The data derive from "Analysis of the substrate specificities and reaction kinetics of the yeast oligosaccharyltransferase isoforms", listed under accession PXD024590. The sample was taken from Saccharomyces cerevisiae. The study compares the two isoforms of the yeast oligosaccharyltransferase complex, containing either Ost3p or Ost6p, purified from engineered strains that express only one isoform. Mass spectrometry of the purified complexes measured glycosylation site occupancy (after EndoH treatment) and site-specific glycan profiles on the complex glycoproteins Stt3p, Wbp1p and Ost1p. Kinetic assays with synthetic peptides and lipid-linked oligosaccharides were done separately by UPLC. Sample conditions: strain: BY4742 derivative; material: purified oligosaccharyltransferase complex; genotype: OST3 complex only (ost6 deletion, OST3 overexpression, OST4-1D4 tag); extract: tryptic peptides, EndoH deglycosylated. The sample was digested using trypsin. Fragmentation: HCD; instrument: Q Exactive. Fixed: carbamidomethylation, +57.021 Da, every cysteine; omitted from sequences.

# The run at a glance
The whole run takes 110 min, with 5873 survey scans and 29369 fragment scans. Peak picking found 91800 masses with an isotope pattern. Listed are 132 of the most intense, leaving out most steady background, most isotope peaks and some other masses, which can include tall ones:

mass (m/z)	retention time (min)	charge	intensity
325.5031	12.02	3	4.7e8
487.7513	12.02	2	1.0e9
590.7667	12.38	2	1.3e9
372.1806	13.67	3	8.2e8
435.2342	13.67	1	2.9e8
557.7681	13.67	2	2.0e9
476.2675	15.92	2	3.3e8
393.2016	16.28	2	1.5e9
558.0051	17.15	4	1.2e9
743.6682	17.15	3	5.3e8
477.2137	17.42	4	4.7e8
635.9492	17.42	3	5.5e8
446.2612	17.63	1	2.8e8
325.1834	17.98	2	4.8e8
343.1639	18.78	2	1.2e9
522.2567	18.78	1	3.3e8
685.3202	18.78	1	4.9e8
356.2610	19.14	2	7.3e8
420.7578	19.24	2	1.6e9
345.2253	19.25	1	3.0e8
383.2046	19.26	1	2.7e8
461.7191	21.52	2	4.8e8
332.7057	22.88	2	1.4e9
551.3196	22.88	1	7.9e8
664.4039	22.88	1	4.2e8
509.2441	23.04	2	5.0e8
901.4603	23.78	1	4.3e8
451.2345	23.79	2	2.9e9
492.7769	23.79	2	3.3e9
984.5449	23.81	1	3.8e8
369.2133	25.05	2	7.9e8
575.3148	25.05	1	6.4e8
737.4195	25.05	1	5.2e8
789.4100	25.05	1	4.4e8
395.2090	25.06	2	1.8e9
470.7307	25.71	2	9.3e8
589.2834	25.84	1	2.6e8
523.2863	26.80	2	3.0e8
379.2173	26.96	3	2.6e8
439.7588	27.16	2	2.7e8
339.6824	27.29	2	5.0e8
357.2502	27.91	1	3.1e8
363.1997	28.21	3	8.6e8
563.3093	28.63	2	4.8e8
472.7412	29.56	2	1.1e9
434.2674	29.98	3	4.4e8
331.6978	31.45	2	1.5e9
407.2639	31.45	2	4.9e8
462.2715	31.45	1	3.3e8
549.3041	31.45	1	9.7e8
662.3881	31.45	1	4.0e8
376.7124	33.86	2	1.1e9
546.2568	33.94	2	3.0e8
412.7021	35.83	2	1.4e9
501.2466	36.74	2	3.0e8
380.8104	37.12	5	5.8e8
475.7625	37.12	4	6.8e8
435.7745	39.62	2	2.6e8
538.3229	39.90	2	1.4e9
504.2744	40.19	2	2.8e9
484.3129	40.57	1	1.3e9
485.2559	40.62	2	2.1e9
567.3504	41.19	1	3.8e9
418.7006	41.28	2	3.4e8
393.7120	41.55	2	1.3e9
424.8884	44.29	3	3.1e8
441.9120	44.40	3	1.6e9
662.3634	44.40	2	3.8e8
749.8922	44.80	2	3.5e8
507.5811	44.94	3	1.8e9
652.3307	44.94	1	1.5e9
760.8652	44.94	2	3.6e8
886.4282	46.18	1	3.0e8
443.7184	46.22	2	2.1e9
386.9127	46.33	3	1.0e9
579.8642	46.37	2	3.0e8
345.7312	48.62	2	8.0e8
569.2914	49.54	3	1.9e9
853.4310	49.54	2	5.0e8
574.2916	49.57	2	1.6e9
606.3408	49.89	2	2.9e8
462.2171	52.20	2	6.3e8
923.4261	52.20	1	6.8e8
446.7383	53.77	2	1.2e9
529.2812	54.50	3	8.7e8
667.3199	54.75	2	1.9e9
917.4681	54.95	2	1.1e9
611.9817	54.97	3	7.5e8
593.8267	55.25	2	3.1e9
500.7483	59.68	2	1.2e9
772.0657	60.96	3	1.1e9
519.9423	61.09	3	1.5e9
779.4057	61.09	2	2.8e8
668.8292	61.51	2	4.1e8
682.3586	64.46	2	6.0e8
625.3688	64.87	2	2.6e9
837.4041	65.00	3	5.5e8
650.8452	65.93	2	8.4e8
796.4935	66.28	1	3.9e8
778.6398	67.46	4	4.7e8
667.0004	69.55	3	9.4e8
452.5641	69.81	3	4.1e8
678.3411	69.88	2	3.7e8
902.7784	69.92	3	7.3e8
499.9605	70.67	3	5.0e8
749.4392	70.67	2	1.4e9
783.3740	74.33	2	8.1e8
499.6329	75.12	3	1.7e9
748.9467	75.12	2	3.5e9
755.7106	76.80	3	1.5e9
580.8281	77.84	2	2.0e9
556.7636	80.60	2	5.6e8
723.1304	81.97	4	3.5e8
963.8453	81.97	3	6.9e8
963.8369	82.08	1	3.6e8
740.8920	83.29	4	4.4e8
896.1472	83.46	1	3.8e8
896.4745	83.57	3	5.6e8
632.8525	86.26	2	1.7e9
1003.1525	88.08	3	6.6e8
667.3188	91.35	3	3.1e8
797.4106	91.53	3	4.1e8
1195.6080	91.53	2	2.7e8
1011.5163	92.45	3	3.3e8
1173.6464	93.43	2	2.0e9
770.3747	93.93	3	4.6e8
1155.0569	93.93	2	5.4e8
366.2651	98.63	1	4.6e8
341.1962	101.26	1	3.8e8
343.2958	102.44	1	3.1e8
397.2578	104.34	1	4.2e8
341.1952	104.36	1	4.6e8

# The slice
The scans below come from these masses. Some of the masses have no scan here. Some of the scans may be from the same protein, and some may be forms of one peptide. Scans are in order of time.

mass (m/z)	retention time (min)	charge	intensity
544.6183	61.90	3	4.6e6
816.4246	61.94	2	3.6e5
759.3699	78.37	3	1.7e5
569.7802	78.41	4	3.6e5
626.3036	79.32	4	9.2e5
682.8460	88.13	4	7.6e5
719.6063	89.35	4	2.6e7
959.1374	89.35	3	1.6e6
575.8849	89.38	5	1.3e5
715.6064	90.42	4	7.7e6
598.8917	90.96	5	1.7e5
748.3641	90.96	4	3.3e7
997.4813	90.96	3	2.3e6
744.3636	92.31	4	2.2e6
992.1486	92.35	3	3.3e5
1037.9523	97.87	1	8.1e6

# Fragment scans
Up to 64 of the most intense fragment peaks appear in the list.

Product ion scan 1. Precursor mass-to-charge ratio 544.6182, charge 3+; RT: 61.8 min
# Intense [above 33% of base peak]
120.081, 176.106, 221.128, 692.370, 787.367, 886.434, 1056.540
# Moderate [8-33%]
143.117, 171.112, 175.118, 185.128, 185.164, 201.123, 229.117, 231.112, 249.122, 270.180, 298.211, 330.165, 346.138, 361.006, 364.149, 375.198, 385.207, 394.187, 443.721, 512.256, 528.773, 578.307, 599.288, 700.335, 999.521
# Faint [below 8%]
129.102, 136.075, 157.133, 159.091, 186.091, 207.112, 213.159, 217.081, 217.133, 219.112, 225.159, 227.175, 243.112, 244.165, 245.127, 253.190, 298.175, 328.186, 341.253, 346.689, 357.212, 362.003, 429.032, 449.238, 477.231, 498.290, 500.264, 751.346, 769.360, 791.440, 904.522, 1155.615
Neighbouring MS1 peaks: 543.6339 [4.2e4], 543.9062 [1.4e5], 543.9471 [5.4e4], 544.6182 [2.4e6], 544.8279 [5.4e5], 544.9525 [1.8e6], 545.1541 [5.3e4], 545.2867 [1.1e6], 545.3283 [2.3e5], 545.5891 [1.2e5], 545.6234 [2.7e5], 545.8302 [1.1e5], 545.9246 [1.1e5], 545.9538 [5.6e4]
Candidate sequences:
* FTDLVGLVSTSHAER: 99%
Peaks accounted for:
immonium F: 120.08
int(GL-CO): 143.12
int(GL): 171.11
y1: 175.12
int(LV-CO): 185.16
int(DL-CO): 201.12
int(LV): 213.16
int(TD): 217.08
a2: 221.13
int(DL): 229.12
b2-H2O: 231.11
b2: 249.12
int(LVG): 270.18
int(DLV): 328.19
int(TDL): 330.17
b3-H2O: 346.14
int(GLVS): 357.21
b3: 364.15
y3: 375.20
int(DLVG): 385.21
y7++: 394.19
y8++: 443.72
a4: 449.24
b4: 477.23
y9++: 500.26
y4: 512.26
y10++: 528.77
y11++: 578.31
y5: 599.29
y6: 700.34
y7-H2O: 769.36
y7: 787.37
y8: 886.43
y9: 999.52
y10: 1056.54
y11: 1155.62

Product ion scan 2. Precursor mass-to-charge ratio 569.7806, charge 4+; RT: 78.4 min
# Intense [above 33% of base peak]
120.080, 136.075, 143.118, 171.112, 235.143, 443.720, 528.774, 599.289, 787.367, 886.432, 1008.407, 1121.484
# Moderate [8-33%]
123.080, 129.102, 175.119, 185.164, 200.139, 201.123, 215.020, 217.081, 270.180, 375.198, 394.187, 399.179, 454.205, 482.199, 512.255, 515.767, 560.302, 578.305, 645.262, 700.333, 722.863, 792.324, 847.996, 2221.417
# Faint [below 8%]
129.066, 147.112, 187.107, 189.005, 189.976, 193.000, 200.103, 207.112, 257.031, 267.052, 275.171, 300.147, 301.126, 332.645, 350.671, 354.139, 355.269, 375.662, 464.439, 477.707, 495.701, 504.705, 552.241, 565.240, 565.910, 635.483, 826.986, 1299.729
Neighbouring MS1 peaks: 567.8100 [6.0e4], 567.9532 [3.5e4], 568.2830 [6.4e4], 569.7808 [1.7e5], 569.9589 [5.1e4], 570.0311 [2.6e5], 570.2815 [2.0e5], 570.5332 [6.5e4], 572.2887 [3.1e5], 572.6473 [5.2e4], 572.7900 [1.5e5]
Against scan 1, the neutral mass is about 644.26 Da heavier. The peaks in common include that scan's y5, y6, y7, y7++, y8, y8++, y10++ and y11++. Moved by the same mass: that scan's b3 to 1008.41 (b9 here), b4 to 1121.48 (b10 here).
Candidate sequences:
* GATDHYFTDLVGLVSTSHAER: 99%
Peaks accounted for:
immonium F: 120.08
b2: 129.07
immonium Y: 136.08
int(GL-CO): 143.12
int(GL): 171.11
y1: 175.12
int(VS): 187.11
int(TD): 217.08
int(LVG): 270.18
y5++: 300.15
int(HY): 301.13
y6++: 350.67
int(TDH): 354.14
y3: 375.20
y7++: 394.19
y8++: 443.72
a5: 454.21
b5: 482.20
b9-H2O++: 495.70
b9++: 504.71
y4: 512.26
y10++: 528.77
b10-H2O++: 552.24
y11++: 578.31
y5: 599.29
b6: 645.26
y6: 700.33
y7: 787.37
b7: 792.32
y8: 886.43
b9: 1008.41
b10: 1121.48

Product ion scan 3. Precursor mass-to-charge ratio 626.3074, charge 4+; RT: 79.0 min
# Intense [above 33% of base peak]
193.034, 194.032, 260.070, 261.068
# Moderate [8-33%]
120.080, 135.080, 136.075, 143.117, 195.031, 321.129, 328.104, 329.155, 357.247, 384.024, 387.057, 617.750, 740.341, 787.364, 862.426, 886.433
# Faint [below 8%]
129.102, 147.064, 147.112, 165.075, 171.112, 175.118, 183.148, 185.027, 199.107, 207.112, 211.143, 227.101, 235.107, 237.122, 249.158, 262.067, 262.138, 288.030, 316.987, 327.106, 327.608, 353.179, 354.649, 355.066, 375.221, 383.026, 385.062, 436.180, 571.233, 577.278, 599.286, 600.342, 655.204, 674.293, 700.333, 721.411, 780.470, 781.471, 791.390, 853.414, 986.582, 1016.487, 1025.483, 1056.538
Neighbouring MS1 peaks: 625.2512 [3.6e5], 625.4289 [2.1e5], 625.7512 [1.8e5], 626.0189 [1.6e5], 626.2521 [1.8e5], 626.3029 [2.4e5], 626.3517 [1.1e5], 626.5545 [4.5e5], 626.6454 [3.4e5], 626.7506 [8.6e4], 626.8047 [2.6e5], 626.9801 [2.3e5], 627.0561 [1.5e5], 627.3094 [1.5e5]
Relative to scan 2, the neutral mass is about 226.11 Da heavier. Shared peaks include scan 2's y1, y5, y6, y7 and y8. Shifted by that mass, divided by the ion's charge: that scan's b9++ to 617.75 (b11++ here).
Candidate sequences:
* PEGATDHYFTDLVGLVSTSHAER: 90%
Peaks accounted for:
immonium F: 120.08
immonium Y: 136.08
y1: 175.12
a2: 199.11
b2: 227.10
b7++: 354.65
b8++: 436.18
b6: 571.23
y5: 599.29
b11++: 617.75
b12++: 674.29
y6: 700.33
y7: 787.36
y8: 886.43
y10: 1056.54

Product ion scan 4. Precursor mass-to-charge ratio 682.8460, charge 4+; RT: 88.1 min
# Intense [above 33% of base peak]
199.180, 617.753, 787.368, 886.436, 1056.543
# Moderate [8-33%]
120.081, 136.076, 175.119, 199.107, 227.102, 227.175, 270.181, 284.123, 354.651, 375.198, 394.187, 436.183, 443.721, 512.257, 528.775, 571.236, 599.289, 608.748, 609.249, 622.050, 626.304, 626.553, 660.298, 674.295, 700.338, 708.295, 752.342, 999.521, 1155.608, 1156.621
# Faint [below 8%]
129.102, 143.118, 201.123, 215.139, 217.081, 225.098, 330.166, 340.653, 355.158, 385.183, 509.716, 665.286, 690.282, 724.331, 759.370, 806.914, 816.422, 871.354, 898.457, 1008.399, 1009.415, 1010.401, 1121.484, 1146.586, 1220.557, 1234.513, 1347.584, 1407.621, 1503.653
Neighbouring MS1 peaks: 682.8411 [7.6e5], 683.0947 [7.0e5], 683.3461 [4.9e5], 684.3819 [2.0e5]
Relative to scan 3, the neutral mass is about 226.15 Da heavier. Recurring here: scan 3's y1, y5, y6, y7, y8 and y10.
Candidate sequences:
* LLPEGATDHYFTDLVGLVSTSHAER: 99%
Peaks accounted for:
immonium F: 120.08
immonium Y: 136.08
y1: 175.12
int(PE-CO): 199.11
a2: 199.18
int(TD): 217.08
int(SH): 225.10
int(PE): 227.10
b2: 227.18
int(LVG): 270.18
int(PEG): 284.12
int(TDL): 330.17
y3: 375.20
y7-H2O++: 385.18
y7++: 394.19
y8++: 443.72
y4: 512.26
y10++: 528.78
int(PEGATD): 571.24
y5: 599.29
y23++++: 626.30
y23++++ isotope: 626.55
y6: 700.34
y21+++: 759.37
y7: 787.37
y15++: 816.42
y8: 886.44
y9: 999.52
y10: 1056.54
y11: 1155.61
y11 isotope: 1156.62

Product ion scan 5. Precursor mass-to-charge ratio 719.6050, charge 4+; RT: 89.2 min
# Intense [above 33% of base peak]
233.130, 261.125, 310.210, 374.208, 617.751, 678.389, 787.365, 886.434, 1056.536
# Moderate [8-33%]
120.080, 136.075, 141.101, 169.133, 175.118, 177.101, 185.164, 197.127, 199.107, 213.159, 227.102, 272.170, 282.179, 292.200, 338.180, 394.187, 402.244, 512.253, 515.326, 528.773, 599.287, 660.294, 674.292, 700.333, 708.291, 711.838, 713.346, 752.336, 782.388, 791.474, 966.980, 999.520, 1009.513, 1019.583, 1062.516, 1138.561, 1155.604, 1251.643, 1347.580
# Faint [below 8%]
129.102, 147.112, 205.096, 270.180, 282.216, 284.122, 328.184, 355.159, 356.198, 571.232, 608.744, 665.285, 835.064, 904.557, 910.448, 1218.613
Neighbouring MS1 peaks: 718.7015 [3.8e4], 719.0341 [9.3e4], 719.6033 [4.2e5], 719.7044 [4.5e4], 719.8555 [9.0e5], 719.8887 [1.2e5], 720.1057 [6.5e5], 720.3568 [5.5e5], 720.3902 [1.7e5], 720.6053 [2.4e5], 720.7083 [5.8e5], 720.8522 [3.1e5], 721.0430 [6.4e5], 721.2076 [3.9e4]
Against scan 4, this peptide measures about 147.04 Da heavier. The peaks in common include that scan's y6, y7, y7++, y8, y9, y10, y10++ and y11. Shifted by that mass: that scan's b2 to 374.21 (b3 here).
Candidate sequences:
* M(+15.99)LLPEGATDHYFTDLVGLVSTSHAER: 90%
Peaks accounted for:
immonium F: 120.08
immonium Y: 136.08
y1: 175.12
int(LV-CO): 185.16
b2-CH4SO: 197.13
int(PE-CO): 199.11
int(LV): 213.16
int(PE): 227.10
a2: 233.13
b2: 261.13
int(LVG): 270.18
int(PEG): 284.12
b3-CH4SO: 310.21
int(DLV): 328.18
int(PEGA): 355.16
b3-H2O: 356.20
b3: 374.21
y7++: 394.19
y4: 512.25
y10++: 528.77
int(PEGATD): 571.23
y5: 599.29
y6: 700.33
y7: 787.37
y8: 886.43
y9: 999.52
y10: 1056.54
y11: 1155.60

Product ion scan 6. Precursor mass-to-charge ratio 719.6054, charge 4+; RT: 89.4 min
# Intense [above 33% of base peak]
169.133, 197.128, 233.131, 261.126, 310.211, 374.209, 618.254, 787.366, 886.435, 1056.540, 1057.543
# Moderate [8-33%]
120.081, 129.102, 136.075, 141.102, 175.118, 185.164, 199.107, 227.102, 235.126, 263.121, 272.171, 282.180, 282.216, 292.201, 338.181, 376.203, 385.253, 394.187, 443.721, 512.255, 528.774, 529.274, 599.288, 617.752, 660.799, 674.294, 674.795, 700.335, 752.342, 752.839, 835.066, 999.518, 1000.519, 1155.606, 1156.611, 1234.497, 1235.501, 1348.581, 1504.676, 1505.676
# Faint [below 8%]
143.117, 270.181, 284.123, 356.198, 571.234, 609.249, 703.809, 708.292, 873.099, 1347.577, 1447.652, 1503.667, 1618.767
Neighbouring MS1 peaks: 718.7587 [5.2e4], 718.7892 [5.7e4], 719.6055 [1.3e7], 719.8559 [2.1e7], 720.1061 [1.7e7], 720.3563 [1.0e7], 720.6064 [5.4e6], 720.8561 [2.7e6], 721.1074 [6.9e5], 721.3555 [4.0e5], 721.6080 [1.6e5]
Same precursor as scan 5 and at about the same time. The peaks in common include scan 5's y6, y7, y7++, y8, y9, y10, y10++ and y11.
Candidate sequences:
* M(+15.99)LLPEGATDHYFTDLVGLVSTSHAER: 90%
Peaks accounted for:
immonium F: 120.08
immonium Y: 136.08
y1: 175.12
b2-CH4SO: 197.13
int(PE-CO): 199.11
int(PE): 227.10
a2: 233.13
b2: 261.13
int(LVG): 270.18
int(PEG): 284.12
b3-CH4SO: 310.21
b3-H2O: 356.20
b3: 374.21
y7++: 394.19
y8++: 443.72
y4: 512.26
y10++: 528.77
y10++ isotope: 529.27
int(PEGATD): 571.23
y5: 599.29
y6: 700.34
y7: 787.37
y8: 886.44
y9: 999.52
y9 isotope: 1000.52
y10: 1056.54
y10 isotope: 1057.54
y11: 1155.61
y11 isotope: 1156.61

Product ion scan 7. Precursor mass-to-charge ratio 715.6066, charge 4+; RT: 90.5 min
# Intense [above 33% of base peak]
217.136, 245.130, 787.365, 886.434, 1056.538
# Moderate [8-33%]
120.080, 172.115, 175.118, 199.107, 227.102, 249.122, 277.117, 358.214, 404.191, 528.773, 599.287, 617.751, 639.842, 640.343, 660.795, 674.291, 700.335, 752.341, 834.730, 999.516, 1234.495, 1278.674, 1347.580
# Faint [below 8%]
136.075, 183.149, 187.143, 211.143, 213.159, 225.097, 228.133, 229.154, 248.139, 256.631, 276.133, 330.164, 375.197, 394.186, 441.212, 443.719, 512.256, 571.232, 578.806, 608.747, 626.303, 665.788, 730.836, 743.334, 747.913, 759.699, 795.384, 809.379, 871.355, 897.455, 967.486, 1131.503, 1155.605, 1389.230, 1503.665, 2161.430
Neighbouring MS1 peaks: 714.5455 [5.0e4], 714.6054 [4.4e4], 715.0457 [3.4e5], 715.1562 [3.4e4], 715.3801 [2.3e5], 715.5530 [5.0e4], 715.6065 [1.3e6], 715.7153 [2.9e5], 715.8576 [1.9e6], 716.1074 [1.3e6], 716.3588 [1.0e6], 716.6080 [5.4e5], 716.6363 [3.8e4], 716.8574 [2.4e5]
Compared with scan 5, the neutral mass is about 15.99 Da lighter. The peaks in common include that scan's y6, y7, y7++, y8, y9, y10, y10++ and y11. Shifted by that mass: scan 5's b2 to 245.13, b3 to 358.21.
Candidate sequences:
* MLLPEGATDHYFTDLVGLVSTSHAER: 90%
Peaks accounted for:
immonium F: 120.08
immonium Y: 136.08
y1: 175.12
int(LP-CO): 183.15
int(PE-CO): 199.11
int(LP): 211.14
int(LV): 213.16
a2: 217.14
int(SH): 225.10
int(PE): 227.10
b2: 245.13
int(FT): 249.12
y4++: 256.63
int(TDL): 330.16
b3: 358.21
y3: 375.20
y7++: 394.19
y8++: 443.72
y4: 512.26
y10++: 528.77
int(PEGATD): 571.23
y5: 599.29
y23++++: 626.30
y6: 700.34
y7: 787.37
y23+++: 834.73
y8: 886.43
y9: 999.52
y10: 1056.54
y11: 1155.61

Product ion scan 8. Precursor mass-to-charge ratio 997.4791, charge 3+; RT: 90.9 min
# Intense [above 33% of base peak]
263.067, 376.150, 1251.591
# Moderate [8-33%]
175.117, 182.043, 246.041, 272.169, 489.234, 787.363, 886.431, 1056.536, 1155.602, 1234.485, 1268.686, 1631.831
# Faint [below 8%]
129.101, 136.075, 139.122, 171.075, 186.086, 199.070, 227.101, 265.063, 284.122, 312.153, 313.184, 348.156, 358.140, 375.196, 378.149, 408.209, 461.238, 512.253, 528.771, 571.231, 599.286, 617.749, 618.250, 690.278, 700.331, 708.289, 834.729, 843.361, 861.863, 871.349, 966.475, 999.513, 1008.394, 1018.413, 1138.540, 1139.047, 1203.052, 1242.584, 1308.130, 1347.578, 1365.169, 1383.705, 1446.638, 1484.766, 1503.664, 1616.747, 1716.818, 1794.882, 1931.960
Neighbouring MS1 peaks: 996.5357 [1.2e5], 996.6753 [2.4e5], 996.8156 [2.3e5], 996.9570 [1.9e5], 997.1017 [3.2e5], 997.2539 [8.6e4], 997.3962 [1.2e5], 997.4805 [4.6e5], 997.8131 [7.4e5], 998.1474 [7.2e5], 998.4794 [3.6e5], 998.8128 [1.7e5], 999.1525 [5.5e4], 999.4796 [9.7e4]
Compared with scan 6, this peptide measures about 115.02 Da heavier. The peaks in common include that scan's y5, y6, y7, y8, y9, y10, y10++ and y11. Moved by the same mass: that scan's b2 to 376.15 (b3 here), b3 to 489.23 (b4 here).
Candidate sequences:
* DM(+15.99)LLPEGATDHYFTDLVGLVSTSHAER: 99%
Peaks accounted for:
immonium Y: 136.08
y1: 175.12
b2-CH4SO: 199.07
int(PE): 227.10
b2: 263.07
int(PEG): 284.12
b3-CH4SO: 312.15
a3: 348.16
b3-H2O: 358.14
y3: 375.20
b3: 376.15
a4: 461.24
b4: 489.23
y4: 512.25
y10++: 528.77
int(PEGATD): 571.23
y5: 599.29
y6: 700.33
y7: 787.36
b15++: 861.86
y8: 886.43
y17++: 966.48
y9: 999.51
y10: 1056.54
y21++: 1138.54
y21++ isotope: 1139.05
y11: 1155.60
y22++: 1203.05
y23-H2O++: 1242.58
y23++: 1251.59
y12: 1268.69
y24++: 1308.13
y13: 1383.71
y14: 1484.77
y15: 1631.83
y16: 1794.88
y17: 1931.96

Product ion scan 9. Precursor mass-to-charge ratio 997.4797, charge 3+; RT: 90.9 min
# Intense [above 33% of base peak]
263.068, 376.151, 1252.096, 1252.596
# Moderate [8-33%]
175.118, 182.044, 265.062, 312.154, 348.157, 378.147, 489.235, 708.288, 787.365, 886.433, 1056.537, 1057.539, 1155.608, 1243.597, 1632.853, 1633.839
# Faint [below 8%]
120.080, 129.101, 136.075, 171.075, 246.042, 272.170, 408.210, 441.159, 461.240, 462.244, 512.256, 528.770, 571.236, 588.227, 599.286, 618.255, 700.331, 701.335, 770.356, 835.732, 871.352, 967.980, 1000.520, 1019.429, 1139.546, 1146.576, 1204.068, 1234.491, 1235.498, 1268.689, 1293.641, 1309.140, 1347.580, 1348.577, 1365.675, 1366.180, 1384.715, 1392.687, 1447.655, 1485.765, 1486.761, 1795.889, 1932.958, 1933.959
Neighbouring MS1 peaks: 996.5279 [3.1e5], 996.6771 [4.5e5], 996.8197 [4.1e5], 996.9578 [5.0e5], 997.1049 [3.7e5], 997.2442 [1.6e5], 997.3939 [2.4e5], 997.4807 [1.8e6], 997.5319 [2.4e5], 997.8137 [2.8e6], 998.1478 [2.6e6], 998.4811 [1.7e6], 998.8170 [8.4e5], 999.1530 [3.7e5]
The same precursor as scan 8 and at about the same time. The peaks in common include scan 8's y5, y6, y7, y8, y10, y10++, y11 and y12.
Candidate sequences:
* DM(+15.99)LLPEGATDHYFTDLVGLVSTSHAER: 90%
Peaks accounted for:
immonium F: 120.08
immonium Y: 136.08
y1: 175.12
b2: 263.07
b3-CH4SO: 312.15
a3: 348.16
b3: 376.15
a4: 461.24
b4: 489.24
y4: 512.26
y10++: 528.77
int(PEGATD): 571.24
y5: 599.29
y6: 700.33
y7: 787.37
y8: 886.43
y10: 1056.54
y10 isotope: 1057.54
y11: 1155.61
y12: 1268.69

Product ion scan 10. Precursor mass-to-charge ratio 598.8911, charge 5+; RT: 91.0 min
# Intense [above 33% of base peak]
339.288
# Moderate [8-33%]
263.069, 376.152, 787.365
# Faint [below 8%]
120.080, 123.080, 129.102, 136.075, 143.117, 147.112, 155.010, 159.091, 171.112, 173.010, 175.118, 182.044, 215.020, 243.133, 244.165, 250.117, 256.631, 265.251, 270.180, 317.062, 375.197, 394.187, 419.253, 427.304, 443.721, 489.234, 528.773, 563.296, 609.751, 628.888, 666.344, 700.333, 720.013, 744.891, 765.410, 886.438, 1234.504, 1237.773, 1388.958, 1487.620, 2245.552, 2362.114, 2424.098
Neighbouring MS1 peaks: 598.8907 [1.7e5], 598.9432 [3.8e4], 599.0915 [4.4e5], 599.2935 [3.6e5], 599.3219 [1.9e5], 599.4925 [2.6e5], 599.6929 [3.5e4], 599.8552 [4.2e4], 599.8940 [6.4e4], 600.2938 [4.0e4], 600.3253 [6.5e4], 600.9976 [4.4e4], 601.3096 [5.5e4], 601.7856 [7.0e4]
Same neutral mass as scan 9, in a different charge state and at about the same time. Recurring here: that scan's b2, b3, b4, y1, y6, y7, y8 and y10++.
Candidate sequences:
* DM(+15.99)LLPEGATDHYFTDLVGLVSTSHAER: 90%
Peaks accounted for:
immonium F: 120.08
immonium Y: 136.08
y1: 175.12
y4++: 256.63
b2: 263.07
int(LVG): 270.18
y3: 375.20
b3: 376.15
y7++: 394.19
y8++: 443.72
b4: 489.23
y10++: 528.77
y6: 700.33
y7: 787.37
y8: 886.44

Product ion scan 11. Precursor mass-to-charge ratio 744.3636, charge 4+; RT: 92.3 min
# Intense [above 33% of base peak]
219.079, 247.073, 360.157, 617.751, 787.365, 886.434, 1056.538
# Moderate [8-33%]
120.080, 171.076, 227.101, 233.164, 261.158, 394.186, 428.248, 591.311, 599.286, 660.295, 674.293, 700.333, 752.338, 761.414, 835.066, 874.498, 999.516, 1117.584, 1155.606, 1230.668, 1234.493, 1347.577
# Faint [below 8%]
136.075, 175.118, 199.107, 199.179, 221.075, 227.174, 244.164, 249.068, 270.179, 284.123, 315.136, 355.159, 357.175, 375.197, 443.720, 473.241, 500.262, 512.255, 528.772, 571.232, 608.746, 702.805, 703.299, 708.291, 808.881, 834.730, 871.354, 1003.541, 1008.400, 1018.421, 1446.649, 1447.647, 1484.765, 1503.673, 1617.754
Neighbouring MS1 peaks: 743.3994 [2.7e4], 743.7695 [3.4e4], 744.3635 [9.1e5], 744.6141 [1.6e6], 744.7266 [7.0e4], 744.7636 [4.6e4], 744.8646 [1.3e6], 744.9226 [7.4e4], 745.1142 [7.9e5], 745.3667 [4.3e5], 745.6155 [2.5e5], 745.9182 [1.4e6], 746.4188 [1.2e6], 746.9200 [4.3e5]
Relative to scan 8, the neutral mass is about 15.99 Da lighter. The peaks in common include that scan's y6, y7, y8, y9, y10, y10++, y11 and y14. Shifted by that mass: scan 8's b2 to 247.07, b3 to 360.16, b4 to 473.24.
Candidate sequences:
* DMLLPEGATDHYFTDLVGLVSTSHAER: 99%
Peaks accounted for:
immonium F: 120.08
immonium Y: 136.08
y1: 175.12
int(PE-CO): 199.11
int(LL-CO): 199.18
a2: 219.08
int(PE): 227.10
int(LL): 227.17
b2: 247.07
int(LVG): 270.18
int(PEG): 284.12
int(PEGA): 355.16
b3: 360.16
y3: 375.20
y7++: 394.19
y8++: 443.72
b4: 473.24
y9++: 500.26
y4: 512.26
y10++: 528.77
int(PEGATD): 571.23
y5: 599.29
y6: 700.33
y7: 787.37
y23+++: 834.73
y23+++ isotope: 835.07
y8: 886.43
y9: 999.52
y10: 1056.54
y11: 1155.61
y14: 1484.77

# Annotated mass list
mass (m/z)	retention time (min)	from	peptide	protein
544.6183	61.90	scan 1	FTDLVGLVSTSHAER	OST1
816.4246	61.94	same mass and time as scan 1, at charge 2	FTDLVGLVSTSHAER	OST1
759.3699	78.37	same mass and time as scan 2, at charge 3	GATDHYFTDLVGLVSTSHAER	OST1
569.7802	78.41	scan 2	GATDHYFTDLVGLVSTSHAER	OST1
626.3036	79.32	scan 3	PEGATDHYFTDLVGLVSTSHAER	OST1
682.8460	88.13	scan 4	LLPEGATDHYFTDLVGLVSTSHAER	OST1
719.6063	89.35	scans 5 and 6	M(+15.99)LLPEGATDHYFTDLVGLVSTSHAER	OST1
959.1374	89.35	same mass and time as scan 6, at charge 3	M(+15.99)LLPEGATDHYFTDLVGLVSTSHAER	OST1
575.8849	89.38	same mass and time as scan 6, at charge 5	M(+15.99)LLPEGATDHYFTDLVGLVSTSHAER	OST1
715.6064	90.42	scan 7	MLLPEGATDHYFTDLVGLVSTSHAER	OST1
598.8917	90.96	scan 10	DM(+15.99)LLPEGATDHYFTDLVGLVSTSHAER	OST1
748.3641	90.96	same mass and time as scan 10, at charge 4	DM(+15.99)LLPEGATDHYFTDLVGLVSTSHAER	OST1
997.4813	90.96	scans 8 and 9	DM(+15.99)LLPEGATDHYFTDLVGLVSTSHAER	OST1
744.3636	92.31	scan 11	DMLLPEGATDHYFTDLVGLVSTSHAER	OST1
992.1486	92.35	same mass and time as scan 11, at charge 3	DMLLPEGATDHYFTDLVGLVSTSHAER	OST1
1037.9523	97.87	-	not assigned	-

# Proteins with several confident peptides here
- Scans 1, 2, 3, 4, 5, 6, 7, 8, 9, 10 and 11: 6 peptides of Dolichyl-diphosphooligosaccharide--protein glycosyltransferase subunit 1 (OST1, P41543). These scans cover residues 292-318 of its 476 residues.